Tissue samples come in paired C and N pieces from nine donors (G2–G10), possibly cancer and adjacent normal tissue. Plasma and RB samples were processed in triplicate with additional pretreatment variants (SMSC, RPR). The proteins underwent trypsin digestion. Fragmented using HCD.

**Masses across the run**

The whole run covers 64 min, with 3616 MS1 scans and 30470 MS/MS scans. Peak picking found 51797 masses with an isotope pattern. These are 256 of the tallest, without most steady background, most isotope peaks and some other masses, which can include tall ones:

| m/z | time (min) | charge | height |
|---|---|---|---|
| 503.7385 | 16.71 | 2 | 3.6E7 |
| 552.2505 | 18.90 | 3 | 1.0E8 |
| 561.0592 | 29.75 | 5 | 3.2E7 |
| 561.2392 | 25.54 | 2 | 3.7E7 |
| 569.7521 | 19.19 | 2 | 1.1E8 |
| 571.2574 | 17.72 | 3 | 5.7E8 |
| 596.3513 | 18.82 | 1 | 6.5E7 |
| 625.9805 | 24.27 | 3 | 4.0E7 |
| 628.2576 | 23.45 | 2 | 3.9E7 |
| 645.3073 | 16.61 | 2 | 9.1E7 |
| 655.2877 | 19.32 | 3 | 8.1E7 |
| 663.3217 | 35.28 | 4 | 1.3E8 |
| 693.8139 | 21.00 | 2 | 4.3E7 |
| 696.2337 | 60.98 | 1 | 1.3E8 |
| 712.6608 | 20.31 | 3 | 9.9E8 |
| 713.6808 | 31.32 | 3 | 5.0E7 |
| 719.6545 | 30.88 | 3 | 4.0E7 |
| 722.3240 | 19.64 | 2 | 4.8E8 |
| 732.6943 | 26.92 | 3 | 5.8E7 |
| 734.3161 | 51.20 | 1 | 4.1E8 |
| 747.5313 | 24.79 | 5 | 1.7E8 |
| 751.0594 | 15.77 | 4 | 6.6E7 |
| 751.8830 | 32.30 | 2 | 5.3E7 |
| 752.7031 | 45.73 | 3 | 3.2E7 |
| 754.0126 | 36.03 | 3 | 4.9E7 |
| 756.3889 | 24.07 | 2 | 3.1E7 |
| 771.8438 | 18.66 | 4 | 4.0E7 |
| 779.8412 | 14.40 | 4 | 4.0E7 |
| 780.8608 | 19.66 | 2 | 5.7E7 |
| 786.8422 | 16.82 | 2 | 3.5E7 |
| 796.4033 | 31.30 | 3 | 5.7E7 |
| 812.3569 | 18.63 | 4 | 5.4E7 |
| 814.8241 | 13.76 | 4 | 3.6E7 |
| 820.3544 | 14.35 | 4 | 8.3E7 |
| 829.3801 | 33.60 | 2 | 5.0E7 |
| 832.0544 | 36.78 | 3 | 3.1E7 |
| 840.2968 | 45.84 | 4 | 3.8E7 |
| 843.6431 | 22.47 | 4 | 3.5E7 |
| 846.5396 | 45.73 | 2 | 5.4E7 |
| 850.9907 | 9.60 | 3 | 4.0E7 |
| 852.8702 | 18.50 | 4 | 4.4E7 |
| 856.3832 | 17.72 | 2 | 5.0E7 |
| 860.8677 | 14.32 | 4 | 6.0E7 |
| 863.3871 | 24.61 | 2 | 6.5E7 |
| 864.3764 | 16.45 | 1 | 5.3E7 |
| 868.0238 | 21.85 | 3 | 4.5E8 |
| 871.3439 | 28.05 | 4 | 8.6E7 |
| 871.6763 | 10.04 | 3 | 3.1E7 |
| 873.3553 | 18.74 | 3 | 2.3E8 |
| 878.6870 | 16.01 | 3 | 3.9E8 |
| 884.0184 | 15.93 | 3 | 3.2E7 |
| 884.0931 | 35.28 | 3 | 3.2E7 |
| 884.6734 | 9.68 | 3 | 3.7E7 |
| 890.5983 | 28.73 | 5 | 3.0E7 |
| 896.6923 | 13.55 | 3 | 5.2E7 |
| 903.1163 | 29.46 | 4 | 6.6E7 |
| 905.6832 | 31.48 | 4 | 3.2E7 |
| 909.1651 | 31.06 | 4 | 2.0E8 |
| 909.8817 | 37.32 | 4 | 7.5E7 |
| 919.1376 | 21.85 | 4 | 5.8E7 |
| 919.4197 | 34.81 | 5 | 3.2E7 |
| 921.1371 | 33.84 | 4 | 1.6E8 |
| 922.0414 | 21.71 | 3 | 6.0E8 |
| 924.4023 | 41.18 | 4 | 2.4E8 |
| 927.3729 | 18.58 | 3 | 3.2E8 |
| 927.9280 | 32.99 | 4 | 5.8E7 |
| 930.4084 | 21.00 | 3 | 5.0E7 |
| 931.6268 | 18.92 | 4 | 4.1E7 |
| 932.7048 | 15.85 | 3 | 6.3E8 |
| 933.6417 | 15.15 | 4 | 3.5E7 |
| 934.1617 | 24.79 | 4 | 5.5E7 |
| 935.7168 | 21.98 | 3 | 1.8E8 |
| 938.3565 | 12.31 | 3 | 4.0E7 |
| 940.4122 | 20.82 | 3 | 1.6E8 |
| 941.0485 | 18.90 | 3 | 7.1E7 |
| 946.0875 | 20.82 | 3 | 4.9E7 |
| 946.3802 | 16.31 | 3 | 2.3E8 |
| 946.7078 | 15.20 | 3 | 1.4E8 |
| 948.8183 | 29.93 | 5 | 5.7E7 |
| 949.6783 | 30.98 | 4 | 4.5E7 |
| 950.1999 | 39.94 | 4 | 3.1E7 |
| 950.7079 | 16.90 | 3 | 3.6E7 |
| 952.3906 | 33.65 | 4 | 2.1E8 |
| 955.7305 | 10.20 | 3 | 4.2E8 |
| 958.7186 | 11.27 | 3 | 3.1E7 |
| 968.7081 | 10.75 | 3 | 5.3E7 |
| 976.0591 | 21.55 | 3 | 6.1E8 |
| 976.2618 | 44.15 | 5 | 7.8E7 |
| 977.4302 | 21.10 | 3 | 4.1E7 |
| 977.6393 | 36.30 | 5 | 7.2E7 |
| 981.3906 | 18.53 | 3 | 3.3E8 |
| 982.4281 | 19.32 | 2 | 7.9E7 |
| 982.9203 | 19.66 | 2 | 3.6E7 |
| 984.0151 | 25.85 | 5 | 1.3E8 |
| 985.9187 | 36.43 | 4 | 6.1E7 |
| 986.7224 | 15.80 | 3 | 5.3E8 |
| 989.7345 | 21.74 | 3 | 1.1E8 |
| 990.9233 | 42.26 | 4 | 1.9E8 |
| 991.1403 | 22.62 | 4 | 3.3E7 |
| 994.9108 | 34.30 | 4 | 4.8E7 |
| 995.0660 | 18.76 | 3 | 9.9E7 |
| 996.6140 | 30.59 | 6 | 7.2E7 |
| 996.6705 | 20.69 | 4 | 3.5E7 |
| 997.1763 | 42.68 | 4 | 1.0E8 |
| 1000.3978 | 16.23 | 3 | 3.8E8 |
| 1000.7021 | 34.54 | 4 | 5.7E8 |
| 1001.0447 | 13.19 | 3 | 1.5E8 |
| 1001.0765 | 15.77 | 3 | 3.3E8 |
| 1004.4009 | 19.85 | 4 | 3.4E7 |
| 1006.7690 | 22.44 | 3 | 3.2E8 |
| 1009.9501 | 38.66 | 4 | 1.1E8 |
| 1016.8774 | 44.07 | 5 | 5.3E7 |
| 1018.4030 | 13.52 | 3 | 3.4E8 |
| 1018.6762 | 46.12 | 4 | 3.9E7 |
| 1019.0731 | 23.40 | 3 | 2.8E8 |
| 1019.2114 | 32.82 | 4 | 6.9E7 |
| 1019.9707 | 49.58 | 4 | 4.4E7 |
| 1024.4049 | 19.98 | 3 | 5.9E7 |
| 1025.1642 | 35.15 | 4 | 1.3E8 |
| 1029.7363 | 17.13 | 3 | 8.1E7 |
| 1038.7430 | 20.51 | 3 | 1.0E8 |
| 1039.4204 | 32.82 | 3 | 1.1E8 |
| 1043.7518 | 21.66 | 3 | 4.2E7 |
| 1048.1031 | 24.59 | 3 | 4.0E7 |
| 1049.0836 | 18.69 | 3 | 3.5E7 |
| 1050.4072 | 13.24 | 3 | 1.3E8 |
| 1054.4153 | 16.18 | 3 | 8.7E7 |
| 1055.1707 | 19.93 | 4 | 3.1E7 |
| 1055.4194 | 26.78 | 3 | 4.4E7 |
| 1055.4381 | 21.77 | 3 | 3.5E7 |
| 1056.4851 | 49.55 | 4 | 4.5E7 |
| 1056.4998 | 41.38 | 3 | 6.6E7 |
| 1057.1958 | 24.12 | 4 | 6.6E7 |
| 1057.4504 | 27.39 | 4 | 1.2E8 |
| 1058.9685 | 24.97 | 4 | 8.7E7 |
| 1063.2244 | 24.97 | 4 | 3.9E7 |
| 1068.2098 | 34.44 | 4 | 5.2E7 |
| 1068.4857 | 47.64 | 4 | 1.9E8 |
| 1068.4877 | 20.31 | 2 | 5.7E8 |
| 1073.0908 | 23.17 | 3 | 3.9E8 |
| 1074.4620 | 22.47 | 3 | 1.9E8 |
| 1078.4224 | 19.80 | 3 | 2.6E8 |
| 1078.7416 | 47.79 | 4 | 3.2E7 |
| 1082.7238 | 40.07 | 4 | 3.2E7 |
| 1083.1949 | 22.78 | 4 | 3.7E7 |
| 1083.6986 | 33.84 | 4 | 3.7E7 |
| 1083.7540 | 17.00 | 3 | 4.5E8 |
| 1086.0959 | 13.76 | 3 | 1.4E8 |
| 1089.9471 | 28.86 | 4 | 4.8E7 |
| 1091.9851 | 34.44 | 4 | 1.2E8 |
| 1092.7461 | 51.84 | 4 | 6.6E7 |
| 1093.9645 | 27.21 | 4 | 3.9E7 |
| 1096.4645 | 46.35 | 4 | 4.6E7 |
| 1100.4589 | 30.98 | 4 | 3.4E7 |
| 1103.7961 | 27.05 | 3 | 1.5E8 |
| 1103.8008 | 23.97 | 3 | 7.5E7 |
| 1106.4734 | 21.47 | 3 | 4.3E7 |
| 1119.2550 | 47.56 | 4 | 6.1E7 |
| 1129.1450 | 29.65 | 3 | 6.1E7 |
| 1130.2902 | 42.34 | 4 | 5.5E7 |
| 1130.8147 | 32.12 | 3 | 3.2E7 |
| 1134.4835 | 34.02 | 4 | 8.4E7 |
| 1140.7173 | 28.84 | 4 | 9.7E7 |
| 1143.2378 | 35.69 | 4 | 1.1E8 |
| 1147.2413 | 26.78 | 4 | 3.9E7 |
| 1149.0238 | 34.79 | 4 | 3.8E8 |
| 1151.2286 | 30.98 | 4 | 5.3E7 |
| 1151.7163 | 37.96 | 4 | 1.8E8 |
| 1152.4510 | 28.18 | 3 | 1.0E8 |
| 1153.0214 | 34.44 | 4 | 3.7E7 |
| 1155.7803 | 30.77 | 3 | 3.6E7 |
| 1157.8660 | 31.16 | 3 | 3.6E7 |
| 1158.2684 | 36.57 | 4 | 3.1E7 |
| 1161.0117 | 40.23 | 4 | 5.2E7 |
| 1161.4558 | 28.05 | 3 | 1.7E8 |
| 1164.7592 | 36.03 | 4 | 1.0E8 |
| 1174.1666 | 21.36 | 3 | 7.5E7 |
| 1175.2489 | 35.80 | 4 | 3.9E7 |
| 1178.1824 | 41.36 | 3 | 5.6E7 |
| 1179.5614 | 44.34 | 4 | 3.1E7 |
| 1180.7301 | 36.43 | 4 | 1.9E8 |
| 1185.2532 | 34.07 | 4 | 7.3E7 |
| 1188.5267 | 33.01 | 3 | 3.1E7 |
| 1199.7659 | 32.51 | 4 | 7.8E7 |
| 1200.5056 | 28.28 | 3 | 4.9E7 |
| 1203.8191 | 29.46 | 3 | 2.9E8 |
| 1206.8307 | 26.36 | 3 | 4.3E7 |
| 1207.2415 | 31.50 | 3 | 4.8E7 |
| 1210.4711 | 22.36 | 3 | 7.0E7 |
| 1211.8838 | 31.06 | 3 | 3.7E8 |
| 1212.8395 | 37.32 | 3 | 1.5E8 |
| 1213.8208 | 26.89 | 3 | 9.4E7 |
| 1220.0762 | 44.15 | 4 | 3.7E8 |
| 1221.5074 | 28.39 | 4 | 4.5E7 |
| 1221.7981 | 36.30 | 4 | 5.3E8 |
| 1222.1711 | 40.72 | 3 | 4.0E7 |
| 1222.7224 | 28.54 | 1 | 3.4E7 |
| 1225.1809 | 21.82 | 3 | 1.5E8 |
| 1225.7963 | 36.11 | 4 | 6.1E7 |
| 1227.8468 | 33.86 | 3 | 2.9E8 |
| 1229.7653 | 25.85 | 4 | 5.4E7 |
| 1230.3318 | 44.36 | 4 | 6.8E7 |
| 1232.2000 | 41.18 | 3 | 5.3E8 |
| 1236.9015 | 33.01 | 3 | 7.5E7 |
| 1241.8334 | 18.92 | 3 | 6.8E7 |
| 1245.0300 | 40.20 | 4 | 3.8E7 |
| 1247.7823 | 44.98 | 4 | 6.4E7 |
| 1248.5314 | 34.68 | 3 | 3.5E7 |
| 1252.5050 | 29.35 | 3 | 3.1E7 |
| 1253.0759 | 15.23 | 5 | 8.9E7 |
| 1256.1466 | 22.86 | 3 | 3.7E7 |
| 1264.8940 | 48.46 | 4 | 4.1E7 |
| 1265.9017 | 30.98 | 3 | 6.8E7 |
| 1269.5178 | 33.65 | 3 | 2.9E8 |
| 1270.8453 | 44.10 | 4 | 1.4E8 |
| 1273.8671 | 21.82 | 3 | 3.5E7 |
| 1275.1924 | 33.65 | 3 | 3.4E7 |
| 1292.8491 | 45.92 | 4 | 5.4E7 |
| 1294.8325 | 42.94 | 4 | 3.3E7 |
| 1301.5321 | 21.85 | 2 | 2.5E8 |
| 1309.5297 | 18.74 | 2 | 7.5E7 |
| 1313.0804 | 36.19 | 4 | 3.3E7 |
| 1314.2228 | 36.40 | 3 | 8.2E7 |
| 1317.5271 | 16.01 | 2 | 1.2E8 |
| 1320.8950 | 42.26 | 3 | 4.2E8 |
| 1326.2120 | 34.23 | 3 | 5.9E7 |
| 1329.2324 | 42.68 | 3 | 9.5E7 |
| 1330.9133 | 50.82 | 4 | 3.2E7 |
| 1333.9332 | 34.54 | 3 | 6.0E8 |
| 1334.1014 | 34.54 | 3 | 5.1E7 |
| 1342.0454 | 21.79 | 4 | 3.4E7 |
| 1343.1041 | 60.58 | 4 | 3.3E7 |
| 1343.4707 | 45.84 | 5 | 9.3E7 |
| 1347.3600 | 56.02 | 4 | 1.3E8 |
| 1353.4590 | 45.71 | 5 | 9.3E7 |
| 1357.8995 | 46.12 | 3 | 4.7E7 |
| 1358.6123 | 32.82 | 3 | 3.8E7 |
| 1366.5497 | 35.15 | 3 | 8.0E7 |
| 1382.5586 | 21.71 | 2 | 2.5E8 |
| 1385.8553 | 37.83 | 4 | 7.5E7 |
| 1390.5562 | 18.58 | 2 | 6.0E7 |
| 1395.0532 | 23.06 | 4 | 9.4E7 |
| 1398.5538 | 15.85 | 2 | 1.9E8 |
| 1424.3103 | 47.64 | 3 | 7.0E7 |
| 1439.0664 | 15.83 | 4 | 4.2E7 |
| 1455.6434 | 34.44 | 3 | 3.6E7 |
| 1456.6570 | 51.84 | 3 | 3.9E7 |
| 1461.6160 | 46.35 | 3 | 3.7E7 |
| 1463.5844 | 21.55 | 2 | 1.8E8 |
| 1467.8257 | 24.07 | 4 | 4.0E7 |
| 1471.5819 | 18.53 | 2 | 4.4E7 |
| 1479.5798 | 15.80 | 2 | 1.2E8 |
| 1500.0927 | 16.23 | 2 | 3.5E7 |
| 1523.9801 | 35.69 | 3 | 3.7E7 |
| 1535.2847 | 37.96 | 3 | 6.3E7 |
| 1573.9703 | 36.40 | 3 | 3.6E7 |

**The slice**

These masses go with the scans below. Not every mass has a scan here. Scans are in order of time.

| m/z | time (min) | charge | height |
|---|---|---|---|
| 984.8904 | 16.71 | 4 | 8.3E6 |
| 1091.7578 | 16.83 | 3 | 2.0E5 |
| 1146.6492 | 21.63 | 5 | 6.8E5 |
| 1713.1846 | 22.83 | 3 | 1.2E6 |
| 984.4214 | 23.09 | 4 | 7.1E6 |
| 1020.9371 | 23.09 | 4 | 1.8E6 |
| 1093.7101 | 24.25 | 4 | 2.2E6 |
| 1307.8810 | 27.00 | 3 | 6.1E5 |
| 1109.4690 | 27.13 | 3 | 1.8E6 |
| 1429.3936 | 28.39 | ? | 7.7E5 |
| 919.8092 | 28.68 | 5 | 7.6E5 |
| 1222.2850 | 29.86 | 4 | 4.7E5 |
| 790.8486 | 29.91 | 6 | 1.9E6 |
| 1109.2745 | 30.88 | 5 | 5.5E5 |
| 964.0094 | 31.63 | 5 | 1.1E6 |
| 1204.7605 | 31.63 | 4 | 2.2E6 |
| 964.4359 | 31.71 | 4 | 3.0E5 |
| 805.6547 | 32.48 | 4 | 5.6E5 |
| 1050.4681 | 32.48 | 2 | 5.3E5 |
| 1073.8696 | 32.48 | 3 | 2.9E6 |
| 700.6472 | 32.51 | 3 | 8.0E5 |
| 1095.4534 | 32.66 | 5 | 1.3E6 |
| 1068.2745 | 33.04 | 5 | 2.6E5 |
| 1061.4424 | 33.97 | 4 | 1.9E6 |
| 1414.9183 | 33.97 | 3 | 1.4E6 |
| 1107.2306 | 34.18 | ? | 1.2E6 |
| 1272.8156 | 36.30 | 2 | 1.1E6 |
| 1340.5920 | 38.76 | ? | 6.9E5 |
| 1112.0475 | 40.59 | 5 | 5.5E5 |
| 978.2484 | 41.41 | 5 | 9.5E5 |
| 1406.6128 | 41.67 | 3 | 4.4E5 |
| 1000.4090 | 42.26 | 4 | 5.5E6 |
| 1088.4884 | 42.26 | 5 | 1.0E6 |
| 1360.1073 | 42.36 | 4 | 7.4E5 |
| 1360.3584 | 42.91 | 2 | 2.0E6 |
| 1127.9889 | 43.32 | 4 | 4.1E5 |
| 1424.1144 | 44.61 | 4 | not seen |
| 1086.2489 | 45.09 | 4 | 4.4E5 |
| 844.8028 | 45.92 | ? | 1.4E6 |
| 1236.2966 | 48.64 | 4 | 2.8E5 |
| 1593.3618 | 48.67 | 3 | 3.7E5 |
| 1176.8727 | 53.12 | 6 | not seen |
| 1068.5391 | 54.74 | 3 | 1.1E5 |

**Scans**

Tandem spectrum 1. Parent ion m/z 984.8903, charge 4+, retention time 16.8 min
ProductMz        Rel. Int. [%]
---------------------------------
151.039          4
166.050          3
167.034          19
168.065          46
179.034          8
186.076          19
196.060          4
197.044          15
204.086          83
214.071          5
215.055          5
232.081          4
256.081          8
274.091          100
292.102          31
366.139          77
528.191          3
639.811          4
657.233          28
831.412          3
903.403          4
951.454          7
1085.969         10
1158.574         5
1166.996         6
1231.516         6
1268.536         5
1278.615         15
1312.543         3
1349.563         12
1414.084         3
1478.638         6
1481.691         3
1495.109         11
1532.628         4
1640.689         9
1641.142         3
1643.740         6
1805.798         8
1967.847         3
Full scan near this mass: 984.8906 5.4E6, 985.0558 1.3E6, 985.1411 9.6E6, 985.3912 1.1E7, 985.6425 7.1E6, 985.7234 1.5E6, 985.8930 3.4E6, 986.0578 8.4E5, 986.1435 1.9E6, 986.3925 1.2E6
Possible identities: no confident match

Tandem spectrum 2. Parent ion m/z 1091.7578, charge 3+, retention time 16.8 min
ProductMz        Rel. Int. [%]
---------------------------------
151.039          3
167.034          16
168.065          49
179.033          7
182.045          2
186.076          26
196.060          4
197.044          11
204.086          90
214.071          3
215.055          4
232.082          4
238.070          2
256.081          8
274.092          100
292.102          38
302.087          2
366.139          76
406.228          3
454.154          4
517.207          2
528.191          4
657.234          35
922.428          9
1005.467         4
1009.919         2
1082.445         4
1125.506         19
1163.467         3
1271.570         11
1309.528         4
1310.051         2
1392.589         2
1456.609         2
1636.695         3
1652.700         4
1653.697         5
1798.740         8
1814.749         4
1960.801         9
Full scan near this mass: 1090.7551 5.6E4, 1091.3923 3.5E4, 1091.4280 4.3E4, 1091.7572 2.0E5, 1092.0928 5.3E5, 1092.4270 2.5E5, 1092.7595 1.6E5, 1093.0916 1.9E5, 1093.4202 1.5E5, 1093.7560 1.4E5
Possible identities: no confident match

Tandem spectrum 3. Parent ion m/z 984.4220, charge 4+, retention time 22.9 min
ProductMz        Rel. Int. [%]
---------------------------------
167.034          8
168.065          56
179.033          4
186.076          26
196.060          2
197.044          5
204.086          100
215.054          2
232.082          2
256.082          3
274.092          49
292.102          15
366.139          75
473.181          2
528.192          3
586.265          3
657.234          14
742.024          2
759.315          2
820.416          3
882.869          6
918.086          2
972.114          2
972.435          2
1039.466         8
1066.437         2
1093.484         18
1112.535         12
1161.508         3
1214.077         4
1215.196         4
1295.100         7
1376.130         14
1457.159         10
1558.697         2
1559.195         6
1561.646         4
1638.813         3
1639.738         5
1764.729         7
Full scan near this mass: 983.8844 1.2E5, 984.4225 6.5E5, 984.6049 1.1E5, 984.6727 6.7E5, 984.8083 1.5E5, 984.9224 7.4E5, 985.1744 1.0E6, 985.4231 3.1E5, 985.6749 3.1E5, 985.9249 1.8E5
Possible identities: unknown

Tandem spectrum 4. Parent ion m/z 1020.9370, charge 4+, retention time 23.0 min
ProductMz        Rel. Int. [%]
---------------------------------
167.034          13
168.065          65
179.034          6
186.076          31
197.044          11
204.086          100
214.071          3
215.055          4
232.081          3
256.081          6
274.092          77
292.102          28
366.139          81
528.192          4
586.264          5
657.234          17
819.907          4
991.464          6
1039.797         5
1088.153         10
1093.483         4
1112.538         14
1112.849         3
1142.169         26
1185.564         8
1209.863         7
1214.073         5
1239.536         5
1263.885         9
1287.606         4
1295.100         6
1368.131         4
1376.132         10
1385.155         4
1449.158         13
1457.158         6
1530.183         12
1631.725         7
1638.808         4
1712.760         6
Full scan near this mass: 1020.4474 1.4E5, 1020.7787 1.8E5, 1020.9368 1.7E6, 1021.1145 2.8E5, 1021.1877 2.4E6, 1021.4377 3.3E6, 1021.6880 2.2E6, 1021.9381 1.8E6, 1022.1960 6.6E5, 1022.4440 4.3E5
Possible identities: none found

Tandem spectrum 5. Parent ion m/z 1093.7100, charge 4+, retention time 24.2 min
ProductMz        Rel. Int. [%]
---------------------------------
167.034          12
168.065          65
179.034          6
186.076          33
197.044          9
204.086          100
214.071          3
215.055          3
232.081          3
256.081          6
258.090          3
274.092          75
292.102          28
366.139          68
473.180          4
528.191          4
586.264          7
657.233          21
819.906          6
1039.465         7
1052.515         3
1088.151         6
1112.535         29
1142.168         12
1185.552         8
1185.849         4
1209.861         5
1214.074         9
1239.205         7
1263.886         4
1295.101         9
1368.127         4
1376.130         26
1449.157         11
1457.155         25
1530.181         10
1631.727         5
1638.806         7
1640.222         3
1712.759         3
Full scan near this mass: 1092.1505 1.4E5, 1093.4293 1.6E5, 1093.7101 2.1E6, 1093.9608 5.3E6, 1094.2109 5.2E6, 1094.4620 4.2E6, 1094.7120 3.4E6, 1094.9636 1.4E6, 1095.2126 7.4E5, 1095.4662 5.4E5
Possible identities: no confident match

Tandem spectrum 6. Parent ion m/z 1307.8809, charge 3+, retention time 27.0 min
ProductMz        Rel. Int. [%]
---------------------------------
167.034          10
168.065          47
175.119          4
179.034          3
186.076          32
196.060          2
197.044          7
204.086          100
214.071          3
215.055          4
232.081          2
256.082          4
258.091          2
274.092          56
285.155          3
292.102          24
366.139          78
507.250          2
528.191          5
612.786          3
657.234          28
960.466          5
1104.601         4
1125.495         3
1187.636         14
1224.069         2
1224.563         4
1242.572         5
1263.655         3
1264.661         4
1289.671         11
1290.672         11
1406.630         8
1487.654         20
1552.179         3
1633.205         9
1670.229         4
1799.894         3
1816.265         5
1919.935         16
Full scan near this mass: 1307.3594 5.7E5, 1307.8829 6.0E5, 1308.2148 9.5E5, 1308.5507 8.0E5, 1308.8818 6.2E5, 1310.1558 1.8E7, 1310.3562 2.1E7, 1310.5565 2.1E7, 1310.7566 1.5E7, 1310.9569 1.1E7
Possible identities: no confident match

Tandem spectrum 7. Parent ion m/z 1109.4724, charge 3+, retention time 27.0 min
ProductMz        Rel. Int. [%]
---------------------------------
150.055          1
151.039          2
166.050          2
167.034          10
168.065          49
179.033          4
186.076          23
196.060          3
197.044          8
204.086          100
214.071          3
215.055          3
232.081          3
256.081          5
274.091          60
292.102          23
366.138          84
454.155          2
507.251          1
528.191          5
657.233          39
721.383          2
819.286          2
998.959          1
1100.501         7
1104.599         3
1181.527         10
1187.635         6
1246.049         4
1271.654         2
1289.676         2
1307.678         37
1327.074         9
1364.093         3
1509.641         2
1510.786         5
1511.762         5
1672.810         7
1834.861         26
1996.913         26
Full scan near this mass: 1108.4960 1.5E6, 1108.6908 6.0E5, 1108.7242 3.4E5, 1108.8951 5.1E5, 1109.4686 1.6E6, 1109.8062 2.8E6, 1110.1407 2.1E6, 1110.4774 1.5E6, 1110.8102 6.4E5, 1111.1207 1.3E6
Possible identities: {"GLNVTLSSTGR carrying about 2222 Da of N-glycan of unsettled composition": "probable"}
Peak identities: {"204.086": "ox HexNAc", "366.138": "ox HexHexNAc", "274.091": "ox NeuAc-H2O", "168.065": "ox HexNAc-2H2O", "657.233": "ox HexHexNAcNeuAc", "1307.678": "Y1", "1996.913": "Y5", "1834.861": "Y4", "186.076": "ox HexNAc-H2O", "292.102": "ox NeuAc", "1672.810": "Y3", "1510.786": "Y2", "528.191": "ox Hex2HexNAc", "1104.599": "Y0", "721.383": "y7", "998.959": "Y5++", "507.251": "y5"}

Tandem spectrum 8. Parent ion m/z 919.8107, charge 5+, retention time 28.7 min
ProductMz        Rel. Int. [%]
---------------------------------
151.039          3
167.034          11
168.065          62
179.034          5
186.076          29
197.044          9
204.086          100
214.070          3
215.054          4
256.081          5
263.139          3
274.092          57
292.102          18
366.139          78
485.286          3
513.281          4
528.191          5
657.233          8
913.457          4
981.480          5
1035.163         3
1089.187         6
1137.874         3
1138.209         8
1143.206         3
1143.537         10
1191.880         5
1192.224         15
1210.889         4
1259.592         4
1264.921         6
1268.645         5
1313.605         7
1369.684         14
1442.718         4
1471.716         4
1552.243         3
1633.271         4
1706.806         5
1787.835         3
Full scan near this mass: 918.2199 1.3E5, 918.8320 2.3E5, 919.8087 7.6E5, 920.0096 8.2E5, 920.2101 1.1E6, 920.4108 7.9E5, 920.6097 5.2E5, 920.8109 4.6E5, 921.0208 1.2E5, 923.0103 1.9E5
Possible identities: none found

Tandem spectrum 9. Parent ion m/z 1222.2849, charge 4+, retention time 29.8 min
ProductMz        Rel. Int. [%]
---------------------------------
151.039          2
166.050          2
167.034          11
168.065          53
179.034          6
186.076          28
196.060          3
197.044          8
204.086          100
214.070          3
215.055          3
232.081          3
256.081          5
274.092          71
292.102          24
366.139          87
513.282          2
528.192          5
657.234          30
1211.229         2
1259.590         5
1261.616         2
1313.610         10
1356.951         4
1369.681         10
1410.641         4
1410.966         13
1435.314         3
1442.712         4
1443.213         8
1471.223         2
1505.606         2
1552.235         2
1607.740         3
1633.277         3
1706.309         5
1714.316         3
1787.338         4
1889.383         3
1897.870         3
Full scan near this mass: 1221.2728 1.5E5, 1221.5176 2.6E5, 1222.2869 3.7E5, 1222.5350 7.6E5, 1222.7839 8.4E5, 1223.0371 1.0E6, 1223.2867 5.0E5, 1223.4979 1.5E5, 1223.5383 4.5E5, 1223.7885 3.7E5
Possible identities: unidentified

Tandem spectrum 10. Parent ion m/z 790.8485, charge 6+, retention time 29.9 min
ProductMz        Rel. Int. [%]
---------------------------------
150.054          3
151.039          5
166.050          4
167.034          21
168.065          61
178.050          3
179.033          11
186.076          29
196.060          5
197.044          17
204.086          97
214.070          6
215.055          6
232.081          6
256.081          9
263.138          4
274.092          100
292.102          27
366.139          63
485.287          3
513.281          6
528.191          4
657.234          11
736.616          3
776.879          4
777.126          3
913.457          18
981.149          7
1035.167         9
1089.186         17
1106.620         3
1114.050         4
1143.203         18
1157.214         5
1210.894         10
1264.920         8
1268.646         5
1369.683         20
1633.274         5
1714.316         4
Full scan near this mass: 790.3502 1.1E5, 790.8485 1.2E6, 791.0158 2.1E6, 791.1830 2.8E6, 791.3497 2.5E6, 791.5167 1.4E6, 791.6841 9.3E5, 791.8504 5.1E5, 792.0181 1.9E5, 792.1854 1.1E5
Possible identities: no confident match

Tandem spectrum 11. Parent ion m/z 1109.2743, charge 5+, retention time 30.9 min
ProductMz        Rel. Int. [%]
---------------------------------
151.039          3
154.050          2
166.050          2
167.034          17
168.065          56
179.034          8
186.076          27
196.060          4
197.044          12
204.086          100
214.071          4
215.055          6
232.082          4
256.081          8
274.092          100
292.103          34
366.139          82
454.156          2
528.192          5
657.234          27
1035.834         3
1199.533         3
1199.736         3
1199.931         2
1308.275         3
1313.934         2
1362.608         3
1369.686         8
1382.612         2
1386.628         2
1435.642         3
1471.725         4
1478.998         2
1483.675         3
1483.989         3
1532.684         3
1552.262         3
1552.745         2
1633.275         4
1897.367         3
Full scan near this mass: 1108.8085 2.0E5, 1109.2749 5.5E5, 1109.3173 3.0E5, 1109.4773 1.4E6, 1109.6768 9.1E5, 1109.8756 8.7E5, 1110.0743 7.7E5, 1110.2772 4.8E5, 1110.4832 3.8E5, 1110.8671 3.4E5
Possible identities: no confident match

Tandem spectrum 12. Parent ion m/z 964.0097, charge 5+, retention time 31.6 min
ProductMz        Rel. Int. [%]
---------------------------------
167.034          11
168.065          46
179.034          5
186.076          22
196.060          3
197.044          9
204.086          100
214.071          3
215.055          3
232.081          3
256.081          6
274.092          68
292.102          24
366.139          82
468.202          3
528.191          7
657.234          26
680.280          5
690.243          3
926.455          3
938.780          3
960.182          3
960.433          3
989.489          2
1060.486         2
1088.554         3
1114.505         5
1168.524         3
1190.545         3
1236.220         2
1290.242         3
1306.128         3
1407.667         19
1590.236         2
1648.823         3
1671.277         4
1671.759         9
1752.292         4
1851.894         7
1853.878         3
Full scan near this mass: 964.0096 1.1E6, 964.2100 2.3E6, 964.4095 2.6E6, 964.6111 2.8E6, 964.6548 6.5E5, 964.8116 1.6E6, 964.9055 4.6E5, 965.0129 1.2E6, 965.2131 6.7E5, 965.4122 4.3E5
Possible identities: {"LGHC(cam)PDPVLVNGEFSSSGPVN(HexNAc4Hex5NeuAc2)VSDK": "probable"}
Peak identities: {"204.086": "ox HexNAc", "366.139": "ox HexHexNAc", "274.092": "ox NeuAc-H2O", "168.065": "ox HexNAc-2H2O", "657.234": "ox HexHexNAcNeuAc", "292.102": "ox NeuAc", "186.076": "ox HexNAc-H2O", "1407.667": "Y1++", "528.191": "ox Hex2HexNAc", "1114.505": "Y4+++", "680.280": "b6", "1752.292": "Y5++", "1168.524": "Y5+++", "468.202": "b4", "938.780": "Y1+++", "1088.554": "b10", "1306.128": "Y0++", "989.489": "b9", "1060.486": "Y3+++", "1590.236": "Y3++"}

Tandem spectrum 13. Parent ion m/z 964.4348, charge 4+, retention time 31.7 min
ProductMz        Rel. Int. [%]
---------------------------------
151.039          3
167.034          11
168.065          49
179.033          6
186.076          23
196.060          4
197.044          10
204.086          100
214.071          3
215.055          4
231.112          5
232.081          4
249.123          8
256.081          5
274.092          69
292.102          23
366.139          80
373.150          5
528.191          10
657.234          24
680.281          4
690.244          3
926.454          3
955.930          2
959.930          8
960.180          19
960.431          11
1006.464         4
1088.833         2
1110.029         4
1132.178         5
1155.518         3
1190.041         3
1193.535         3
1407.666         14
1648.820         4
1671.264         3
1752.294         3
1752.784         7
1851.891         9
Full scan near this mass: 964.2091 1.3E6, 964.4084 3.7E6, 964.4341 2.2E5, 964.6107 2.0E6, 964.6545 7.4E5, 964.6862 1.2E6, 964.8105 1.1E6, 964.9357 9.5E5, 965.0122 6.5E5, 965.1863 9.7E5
Possible identities: no reliable match

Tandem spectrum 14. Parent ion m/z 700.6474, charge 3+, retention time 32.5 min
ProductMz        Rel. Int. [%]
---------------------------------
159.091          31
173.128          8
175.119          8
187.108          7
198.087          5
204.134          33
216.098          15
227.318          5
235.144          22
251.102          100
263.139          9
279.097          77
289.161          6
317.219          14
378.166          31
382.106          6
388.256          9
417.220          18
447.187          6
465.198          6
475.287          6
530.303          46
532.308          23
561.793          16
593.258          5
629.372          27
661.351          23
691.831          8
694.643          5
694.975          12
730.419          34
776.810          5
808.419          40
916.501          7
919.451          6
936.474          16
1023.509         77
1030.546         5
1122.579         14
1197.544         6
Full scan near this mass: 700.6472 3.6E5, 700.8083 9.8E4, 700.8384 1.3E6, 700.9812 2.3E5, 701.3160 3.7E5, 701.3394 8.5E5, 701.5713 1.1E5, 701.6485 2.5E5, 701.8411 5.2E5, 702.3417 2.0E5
Possible identities: {"VYCDMNTENGGWTVIQNR": "secure"}
Peak identities: {"530.303": "y4", "730.419": "y6", "159.091": "W immonium", "629.372": "y5", "235.144": "a2", "417.220": "y3", "694.975": "precursor-NH3+++", "263.139": "b2", "175.119": "y1", "916.501": "y7", "289.161": "y2", "382.106": "internal YCD", "694.643": "precursor-H2O+++", "1030.546": "y9"}

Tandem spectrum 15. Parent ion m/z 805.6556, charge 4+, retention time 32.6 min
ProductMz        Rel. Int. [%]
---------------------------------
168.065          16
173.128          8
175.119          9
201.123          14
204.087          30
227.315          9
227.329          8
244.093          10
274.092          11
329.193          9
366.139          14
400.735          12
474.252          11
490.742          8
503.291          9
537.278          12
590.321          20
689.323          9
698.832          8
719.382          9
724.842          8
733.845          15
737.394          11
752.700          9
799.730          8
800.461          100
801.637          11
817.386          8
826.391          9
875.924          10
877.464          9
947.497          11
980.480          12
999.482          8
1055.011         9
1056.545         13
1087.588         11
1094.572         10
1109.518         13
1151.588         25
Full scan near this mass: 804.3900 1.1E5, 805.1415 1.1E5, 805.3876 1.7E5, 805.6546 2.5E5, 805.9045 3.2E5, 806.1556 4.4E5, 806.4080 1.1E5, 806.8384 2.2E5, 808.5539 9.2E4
Possible identities: {"HQGTITVNEEGTQATTVTTVGFM(ox)PLSTQVR": "probable"}
Peak identities: {"800.461": "y7", "204.087": "b4-NH3++", "1151.588": "y10", "590.321": "y5", "733.845": "b14++", "201.123": "internal TV", "1109.518": "b10", "980.480": "b9", "400.735": "y7++", "537.278": "b5", "1087.588": "y10-CH4SO", "737.394": "b7", "947.497": "y8", "474.252": "y8++", "875.924": "b17-NH3++", "1094.572": "y9", "244.093": "internal NE", "689.323": "b13-H2O++", "719.382": "b7-H2O", "503.291": "y4", "1055.011": "b21-NH3++", "877.464": "y16++", "175.119": "y1", "490.742": "b9++", "724.842": "b14-H2O++", "173.128": "internal TV-CO"}

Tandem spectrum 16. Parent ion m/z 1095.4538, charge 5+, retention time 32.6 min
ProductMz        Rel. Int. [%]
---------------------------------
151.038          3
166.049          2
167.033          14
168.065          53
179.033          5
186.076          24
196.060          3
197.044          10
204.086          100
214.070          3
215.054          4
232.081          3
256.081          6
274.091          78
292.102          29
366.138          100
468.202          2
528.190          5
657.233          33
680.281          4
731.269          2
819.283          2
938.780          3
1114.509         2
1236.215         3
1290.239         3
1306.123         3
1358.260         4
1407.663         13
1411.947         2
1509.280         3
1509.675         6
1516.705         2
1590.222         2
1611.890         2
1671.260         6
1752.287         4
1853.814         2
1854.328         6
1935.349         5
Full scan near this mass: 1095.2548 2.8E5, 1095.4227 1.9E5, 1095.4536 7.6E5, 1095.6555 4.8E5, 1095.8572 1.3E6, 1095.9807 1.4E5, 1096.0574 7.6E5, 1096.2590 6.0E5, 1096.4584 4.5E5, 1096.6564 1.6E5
Possible identities: unassigned

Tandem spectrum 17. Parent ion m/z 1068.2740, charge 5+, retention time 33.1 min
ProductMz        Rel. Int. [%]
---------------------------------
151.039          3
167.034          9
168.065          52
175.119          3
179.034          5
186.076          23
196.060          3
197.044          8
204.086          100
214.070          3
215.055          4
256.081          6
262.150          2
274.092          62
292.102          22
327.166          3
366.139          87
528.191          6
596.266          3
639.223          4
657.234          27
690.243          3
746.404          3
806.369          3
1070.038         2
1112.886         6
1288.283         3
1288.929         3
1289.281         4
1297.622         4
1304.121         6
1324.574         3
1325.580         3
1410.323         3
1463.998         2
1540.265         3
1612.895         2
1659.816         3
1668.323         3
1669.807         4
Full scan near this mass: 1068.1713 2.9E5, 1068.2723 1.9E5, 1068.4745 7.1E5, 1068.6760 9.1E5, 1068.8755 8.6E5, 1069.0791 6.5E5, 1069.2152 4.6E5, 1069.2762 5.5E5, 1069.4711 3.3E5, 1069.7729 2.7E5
Possible identities: no confident match

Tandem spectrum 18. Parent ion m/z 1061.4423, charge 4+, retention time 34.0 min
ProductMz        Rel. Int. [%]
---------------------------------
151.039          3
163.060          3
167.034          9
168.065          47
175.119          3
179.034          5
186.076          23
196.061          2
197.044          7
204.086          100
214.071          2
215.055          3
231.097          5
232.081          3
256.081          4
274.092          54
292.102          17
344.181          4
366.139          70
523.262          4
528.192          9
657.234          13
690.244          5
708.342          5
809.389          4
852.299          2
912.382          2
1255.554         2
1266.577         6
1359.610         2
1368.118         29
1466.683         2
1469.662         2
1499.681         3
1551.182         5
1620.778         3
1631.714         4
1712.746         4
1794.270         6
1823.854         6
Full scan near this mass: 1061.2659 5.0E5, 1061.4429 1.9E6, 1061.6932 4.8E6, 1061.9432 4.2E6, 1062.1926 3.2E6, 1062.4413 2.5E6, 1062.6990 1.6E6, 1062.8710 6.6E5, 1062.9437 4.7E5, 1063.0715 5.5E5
Possible identities: {"TELFSSSC(cam)PGGIMLN(HexNAc3Hex5NeuAc1)ETGQGYQR": "probable"}
Peak identities: {"204.086": "ox HexNAc", "366.139": "ox HexHexNAc", "274.092": "ox NeuAc-H2O", "168.065": "ox HexNAc-2H2O", "1368.118": "Y1++", "186.076": "ox HexNAc-H2O", "292.102": "ox NeuAc", "657.234": "ox HexHexNAcNeuAc", "528.192": "ox Hex2HexNAc", "1266.577": "Y0++", "231.097": "b2", "708.342": "y6", "523.262": "y4", "809.389": "y7", "344.181": "b3", "1631.714": "Y4++", "1712.746": "Y5++", "175.119": "y1", "1620.778": "y15", "912.382": "b8", "1469.662": "Y2++"}

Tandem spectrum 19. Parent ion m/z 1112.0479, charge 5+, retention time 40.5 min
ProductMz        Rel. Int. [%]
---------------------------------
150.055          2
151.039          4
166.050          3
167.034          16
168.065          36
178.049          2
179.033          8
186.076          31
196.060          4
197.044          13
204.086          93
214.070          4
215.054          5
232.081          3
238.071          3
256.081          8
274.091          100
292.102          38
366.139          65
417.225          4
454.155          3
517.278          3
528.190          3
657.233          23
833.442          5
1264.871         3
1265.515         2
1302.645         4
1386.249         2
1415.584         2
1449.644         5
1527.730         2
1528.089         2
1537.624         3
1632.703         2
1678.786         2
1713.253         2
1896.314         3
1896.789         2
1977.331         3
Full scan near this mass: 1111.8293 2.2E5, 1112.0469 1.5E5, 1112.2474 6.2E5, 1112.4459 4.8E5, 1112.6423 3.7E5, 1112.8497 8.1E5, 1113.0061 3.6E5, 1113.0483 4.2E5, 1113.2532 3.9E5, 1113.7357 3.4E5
Possible identities: no reliable match

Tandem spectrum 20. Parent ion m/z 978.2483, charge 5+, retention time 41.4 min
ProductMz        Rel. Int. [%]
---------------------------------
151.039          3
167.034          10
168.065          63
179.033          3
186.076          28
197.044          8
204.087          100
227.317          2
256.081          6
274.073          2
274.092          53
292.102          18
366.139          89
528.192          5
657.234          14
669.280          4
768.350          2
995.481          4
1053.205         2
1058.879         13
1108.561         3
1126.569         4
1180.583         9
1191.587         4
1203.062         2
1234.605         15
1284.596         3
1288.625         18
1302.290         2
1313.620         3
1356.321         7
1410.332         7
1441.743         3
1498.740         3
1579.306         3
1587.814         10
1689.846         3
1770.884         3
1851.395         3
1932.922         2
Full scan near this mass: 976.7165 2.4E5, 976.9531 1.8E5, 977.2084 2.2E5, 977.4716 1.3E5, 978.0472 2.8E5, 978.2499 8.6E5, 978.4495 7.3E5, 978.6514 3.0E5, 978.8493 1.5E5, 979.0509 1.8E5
Possible identities: no confident match

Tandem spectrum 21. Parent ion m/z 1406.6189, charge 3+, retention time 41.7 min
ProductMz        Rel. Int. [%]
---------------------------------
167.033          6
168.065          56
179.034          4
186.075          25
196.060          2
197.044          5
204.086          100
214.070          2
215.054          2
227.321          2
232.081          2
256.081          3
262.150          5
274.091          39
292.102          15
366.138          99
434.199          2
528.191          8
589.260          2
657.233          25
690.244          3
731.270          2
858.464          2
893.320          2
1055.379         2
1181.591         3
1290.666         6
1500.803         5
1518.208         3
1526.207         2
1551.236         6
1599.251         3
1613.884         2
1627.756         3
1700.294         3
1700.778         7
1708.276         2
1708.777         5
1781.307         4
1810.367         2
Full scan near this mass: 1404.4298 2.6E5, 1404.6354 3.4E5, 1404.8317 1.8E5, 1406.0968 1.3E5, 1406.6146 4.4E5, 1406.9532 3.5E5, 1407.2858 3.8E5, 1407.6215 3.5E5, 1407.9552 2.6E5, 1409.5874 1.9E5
Possible identities: no confident match

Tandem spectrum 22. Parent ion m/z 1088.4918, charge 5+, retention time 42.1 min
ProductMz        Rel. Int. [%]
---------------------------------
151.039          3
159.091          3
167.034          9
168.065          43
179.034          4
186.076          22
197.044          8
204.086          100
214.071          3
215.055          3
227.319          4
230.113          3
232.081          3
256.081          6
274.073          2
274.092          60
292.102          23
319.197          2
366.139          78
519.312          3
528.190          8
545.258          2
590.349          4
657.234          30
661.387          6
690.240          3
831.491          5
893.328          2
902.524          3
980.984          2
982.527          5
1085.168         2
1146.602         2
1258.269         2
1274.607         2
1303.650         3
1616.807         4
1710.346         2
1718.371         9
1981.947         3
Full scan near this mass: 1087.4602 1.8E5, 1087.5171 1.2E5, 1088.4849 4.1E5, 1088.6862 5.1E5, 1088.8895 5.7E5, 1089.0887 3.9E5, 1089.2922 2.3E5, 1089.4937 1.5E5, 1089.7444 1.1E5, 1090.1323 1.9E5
Possible identities: not identified

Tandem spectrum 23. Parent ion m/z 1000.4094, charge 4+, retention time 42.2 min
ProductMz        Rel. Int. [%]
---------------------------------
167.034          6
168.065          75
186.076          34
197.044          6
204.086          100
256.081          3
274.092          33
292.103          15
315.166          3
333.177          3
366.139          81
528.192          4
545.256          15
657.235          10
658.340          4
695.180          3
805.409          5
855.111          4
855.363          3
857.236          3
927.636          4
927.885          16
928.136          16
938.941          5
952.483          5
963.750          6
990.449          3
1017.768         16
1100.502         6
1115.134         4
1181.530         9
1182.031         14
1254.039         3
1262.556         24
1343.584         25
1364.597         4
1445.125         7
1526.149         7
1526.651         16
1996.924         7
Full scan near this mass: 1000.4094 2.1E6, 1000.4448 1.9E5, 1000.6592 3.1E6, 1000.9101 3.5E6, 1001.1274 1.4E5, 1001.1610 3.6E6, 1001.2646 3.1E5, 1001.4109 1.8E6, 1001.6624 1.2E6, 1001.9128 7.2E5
Possible identities: none found

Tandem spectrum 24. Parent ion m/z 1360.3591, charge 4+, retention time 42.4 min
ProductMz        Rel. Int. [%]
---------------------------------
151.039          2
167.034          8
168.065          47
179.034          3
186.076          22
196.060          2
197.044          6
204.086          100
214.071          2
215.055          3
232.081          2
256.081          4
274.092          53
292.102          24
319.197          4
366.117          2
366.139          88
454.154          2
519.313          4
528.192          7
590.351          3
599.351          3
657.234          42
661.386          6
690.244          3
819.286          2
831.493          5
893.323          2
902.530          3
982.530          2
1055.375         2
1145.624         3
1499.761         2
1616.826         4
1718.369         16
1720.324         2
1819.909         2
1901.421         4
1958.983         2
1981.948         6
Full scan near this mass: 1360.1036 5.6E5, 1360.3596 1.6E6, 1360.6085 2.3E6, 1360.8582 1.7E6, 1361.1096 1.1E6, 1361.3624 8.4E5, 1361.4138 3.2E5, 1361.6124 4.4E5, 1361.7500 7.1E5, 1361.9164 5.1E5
Possible identities: {"IQSPLFTLDANADIGN(HexNAc4Hex5NeuAc2)GTTSANEAGIAASITAK selected as M+1": "probable"}
Peak identities: {"204.086": "ox HexNAc", "366.139": "ox HexHexNAc", "274.092": "ox NeuAc-H2O", "168.065": "ox HexNAc-2H2O", "657.234": "ox HexHexNAcNeuAc", "292.102": "ox NeuAc", "186.076": "ox HexNAc-H2O", "1718.369": "Y1++", "528.192": "ox Hex2HexNAc", "661.386": "y7", "1981.948": "Y4++", "831.493": "y9", "519.313": "y5", "319.197": "y3", "1616.826": "Y0++", "902.530": "y10", "590.351": "y6", "1145.624": "y12", "1499.761": "b14", "1819.909": "Y2++"}

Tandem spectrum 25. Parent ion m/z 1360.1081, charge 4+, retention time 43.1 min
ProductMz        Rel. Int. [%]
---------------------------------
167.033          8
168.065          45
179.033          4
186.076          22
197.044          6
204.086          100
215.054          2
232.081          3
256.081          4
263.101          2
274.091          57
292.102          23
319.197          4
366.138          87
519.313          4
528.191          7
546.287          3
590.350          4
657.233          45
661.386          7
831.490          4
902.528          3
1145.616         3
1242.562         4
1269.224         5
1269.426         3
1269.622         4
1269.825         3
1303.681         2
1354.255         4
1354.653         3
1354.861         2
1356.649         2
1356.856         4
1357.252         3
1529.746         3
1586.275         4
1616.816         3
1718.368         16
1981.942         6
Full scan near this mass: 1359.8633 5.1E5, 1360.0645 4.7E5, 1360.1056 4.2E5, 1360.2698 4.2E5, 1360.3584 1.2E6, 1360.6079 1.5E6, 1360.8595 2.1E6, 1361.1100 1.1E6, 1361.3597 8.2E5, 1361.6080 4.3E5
Possible identities: {"IQSPLFTLDANADIGN(HexNAc4Hex5NeuAc2)GTTSANEAGIAASITAK": "probable"}
Peak identities: {"204.086": "ox HexNAc", "366.138": "ox HexHexNAc", "274.091": "ox NeuAc-H2O", "657.233": "ox HexHexNAcNeuAc", "168.065": "ox HexNAc-2H2O", "292.102": "ox NeuAc", "186.076": "ox HexNAc-H2O", "1718.368": "Y1++", "661.386": "y7", "528.191": "ox Hex2HexNAc", "1981.942": "Y4++", "319.197": "y3", "590.350": "y6", "519.313": "y5", "831.490": "y9", "1145.616": "y12", "1616.816": "Y0++", "902.528": "y10", "1303.681": "y14"}

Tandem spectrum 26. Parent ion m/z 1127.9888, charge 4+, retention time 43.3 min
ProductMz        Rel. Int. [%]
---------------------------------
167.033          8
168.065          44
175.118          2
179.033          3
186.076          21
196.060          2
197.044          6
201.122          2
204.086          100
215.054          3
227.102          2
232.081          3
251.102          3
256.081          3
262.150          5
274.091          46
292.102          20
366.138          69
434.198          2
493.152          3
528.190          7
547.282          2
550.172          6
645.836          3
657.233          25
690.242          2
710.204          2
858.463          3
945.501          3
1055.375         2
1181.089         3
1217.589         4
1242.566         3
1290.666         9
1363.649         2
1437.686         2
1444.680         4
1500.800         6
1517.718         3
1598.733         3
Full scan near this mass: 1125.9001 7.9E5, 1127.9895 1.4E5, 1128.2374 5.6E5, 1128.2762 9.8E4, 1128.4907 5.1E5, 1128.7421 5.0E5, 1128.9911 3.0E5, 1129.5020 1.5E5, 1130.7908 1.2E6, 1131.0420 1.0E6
Possible identities: {"N(HexNAc4Hex5Fuc1NeuAc2)VSEDLPLPTFSPTLLGDSR": "probable"}
Peak identities: {"204.086": "ox HexNAc", "366.138": "ox HexHexNAc", "274.091": "ox NeuAc-H2O", "168.065": "ox HexNAc-2H2O", "657.233": "ox HexHexNAcNeuAc", "186.076": "ox HexNAc-H2O", "292.102": "ox NeuAc", "1290.666": "y12", "528.190": "ox Hex2HexNAc", "1500.800": "y14", "262.150": "y2", "1444.680": "Y4++", "1181.089": "Y1++", "858.463": "y8", "945.501": "y9", "645.836": "y12++", "175.118": "y1", "547.282": "y5", "434.198": "y4", "1363.649": "Y3++"}

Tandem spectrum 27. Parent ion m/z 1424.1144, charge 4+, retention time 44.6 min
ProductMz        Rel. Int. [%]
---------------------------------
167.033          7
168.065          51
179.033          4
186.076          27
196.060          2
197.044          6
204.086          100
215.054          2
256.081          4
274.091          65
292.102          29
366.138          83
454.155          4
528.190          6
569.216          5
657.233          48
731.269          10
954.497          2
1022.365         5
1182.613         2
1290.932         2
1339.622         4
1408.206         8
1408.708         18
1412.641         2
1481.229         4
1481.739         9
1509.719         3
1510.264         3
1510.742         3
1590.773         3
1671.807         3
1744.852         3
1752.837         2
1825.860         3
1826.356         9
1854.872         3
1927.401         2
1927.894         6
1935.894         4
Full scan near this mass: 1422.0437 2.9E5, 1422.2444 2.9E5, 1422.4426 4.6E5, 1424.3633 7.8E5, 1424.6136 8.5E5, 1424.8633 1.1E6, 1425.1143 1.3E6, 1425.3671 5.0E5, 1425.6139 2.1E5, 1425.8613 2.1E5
Possible identities: no confident match

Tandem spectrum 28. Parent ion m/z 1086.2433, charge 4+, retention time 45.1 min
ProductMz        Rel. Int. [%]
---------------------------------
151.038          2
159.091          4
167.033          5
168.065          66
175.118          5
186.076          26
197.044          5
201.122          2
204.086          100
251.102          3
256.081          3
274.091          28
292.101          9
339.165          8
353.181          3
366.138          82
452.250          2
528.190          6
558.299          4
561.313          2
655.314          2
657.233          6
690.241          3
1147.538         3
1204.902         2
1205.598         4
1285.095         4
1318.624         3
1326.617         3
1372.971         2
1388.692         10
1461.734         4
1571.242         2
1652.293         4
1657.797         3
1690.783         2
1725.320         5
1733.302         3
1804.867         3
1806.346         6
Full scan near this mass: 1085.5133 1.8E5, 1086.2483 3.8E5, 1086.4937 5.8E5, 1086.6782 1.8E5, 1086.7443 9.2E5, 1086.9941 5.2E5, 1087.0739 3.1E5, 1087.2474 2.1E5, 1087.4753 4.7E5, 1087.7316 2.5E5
Possible identities: not identified

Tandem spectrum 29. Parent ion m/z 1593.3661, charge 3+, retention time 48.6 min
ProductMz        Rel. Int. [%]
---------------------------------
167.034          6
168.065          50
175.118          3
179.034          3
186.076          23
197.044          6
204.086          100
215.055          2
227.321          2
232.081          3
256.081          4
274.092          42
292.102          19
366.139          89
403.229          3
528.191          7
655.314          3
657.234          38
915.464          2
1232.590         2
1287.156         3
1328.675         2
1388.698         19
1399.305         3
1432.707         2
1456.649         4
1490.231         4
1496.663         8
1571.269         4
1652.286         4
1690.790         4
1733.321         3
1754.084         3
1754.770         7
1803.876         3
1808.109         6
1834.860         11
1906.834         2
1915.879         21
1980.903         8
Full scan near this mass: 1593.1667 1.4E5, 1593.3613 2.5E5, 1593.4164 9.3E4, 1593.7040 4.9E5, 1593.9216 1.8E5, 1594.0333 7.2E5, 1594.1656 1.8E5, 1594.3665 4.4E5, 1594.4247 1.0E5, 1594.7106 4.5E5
Possible identities: {"VTQN(HexNAc4Hex5NeuAc2)LTLIEESLTSEFIHDIDR": "probable"}
Peak identities: {"204.086": "ox HexNAc", "366.139": "ox HexHexNAc", "168.065": "ox HexNAc-2H2O", "274.092": "ox NeuAc-H2O", "657.234": "ox HexHexNAcNeuAc", "186.076": "ox HexNAc-H2O", "1388.698": "Y1++", "292.102": "ox NeuAc", "528.191": "ox Hex2HexNAc", "1690.790": "y14", "1490.231": "Y2++", "1652.286": "Y4++", "1571.269": "Y3++", "175.118": "y1", "655.314": "y5", "1733.321": "Y5++", "403.229": "y3", "1287.156": "Y0++", "1803.876": "y15", "915.464": "y7", "1232.590": "y10", "1432.707": "y12"}

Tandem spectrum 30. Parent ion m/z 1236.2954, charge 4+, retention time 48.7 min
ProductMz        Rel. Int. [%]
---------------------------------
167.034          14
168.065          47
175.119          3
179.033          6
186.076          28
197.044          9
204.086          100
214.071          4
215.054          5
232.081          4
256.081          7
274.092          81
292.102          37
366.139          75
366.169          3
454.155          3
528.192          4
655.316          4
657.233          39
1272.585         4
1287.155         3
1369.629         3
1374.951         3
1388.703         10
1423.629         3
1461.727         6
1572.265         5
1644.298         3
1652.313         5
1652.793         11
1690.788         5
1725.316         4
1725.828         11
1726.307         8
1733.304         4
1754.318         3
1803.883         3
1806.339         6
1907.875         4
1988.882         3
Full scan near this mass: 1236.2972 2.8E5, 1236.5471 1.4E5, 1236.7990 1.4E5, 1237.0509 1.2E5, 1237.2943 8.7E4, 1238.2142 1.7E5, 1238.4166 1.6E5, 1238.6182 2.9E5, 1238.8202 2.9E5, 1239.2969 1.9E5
Possible identities: no confident match

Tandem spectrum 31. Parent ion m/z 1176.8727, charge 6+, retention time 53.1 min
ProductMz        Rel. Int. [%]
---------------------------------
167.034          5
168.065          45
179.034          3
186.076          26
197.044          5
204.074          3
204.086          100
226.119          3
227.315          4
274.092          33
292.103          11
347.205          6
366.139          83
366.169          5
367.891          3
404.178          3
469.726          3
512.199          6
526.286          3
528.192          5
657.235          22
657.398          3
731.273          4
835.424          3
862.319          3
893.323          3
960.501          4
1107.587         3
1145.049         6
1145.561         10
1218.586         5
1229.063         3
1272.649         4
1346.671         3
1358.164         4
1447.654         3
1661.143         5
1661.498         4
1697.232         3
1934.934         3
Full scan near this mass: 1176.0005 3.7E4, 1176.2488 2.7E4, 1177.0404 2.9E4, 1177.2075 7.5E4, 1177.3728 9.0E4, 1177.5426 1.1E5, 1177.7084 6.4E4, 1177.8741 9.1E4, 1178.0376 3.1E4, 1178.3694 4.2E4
Possible identities: unassigned

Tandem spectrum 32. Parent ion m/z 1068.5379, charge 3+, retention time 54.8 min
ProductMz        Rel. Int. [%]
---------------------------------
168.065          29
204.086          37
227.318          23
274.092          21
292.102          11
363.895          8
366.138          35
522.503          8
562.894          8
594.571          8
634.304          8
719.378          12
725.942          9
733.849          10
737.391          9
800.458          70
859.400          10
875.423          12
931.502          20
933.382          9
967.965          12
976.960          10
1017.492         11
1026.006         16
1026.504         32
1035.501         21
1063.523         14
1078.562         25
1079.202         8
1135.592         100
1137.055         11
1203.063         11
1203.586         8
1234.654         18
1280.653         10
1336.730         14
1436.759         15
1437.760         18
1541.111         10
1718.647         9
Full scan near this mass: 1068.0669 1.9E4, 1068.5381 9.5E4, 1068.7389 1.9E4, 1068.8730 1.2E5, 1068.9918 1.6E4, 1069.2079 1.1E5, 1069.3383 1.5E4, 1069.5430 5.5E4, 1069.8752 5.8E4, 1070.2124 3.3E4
Compared with scan 15, this peptide measures about 16.00 Da lighter. Recurring here: that scan's b7, b14++ and y7. Moved by the same mass: scan 15's y8 to 931.502, y9 to 1078.562, y10 to 1135.592.
Possible identities: {"HQGTITVNEEGTQATTVTTVGFMPLSTQVR": "probable"}
Peak identities: {"1135.592": "y10", "800.458": "y7", "204.086": "b4-NH3++", "1026.504": "b20-NH3++", "1078.562": "y9", "931.502": "y8", "1234.654": "y11", "1437.760": "y13 isotope", "1026.006": "b20-H2O++", "1436.759": "y13", "1063.523": "b21++", "875.423": "b17-H2O++", "719.378": "b7-H2O", "1137.055": "b22++", "733.849": "b14++", "976.960": "b19-NH3++", "737.391": "b7", "634.304": "b12++"}

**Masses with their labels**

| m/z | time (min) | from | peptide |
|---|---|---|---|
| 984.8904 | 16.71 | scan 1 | unlabelled |
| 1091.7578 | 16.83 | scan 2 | unlabelled |
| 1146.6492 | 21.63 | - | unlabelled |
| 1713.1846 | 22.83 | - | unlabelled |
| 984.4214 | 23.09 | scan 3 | unlabelled |
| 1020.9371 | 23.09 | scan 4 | unlabelled |
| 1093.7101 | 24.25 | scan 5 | unlabelled |
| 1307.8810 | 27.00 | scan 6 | unlabelled |
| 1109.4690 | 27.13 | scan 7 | GLNVTLSSTGR carrying about 2222 Da of N-glycan of unsettled composition |
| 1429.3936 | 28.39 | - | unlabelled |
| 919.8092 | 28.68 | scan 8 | unlabelled |
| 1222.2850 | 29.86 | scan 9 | unlabelled |
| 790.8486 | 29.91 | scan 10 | unlabelled |
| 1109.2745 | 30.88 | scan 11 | unlabelled |
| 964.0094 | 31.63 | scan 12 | LGHC(cam)PDPVLVNGEFSSSGPVN(HexNAc4Hex5NeuAc2)VSDK |
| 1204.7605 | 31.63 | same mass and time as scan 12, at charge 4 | LGHC(cam)PDPVLVNGEFSSSGPVN(HexNAc4Hex5NeuAc2)VSDK |
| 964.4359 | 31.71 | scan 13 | unlabelled |
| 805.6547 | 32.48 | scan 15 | HQGTITVNEEGTQATTVTTVGFM(ox)PLSTQVR |
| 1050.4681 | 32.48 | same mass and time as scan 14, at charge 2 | VYCDMNTENGGWTVIQNR |
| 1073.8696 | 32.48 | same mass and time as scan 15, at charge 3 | HQGTITVNEEGTQATTVTTVGFM(ox)PLSTQVR |
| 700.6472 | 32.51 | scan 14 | VYCDMNTENGGWTVIQNR |
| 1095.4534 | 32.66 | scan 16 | unlabelled |
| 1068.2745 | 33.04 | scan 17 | unlabelled |
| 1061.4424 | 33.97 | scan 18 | TELFSSSC(cam)PGGIMLN(HexNAc3Hex5NeuAc1)ETGQGYQR |
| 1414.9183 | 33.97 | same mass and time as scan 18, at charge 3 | TELFSSSC(cam)PGGIMLN(HexNAc3Hex5NeuAc1)ETGQGYQR |
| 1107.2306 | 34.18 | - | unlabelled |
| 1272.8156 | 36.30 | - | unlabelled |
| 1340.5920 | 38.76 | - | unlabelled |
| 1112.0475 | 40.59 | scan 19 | unlabelled |
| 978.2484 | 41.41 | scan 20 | unlabelled |
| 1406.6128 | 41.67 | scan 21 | unlabelled |
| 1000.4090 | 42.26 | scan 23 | unlabelled |
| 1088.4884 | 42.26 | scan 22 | unlabelled |
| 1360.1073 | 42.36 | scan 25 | IQSPLFTLDANADIGN(HexNAc4Hex5NeuAc2)GTTSANEAGIAASITAK |
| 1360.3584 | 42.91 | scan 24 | IQSPLFTLDANADIGN(HexNAc4Hex5NeuAc2)GTTSANEAGIAASITAK selected as M+1 |
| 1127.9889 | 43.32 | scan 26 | N(HexNAc4Hex5Fuc1NeuAc2)VSEDLPLPTFSPTLLGDSR |
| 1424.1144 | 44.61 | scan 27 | unlabelled |
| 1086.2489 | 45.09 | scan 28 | unlabelled |
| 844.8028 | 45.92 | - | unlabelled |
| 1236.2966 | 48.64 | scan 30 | unlabelled |
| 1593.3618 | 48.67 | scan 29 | VTQN(HexNAc4Hex5NeuAc2)LTLIEESLTSEFIHDIDR |
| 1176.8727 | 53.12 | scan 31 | unlabelled |
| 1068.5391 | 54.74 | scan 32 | HQGTITVNEEGTQATTVTTVGFMPLSTQVR |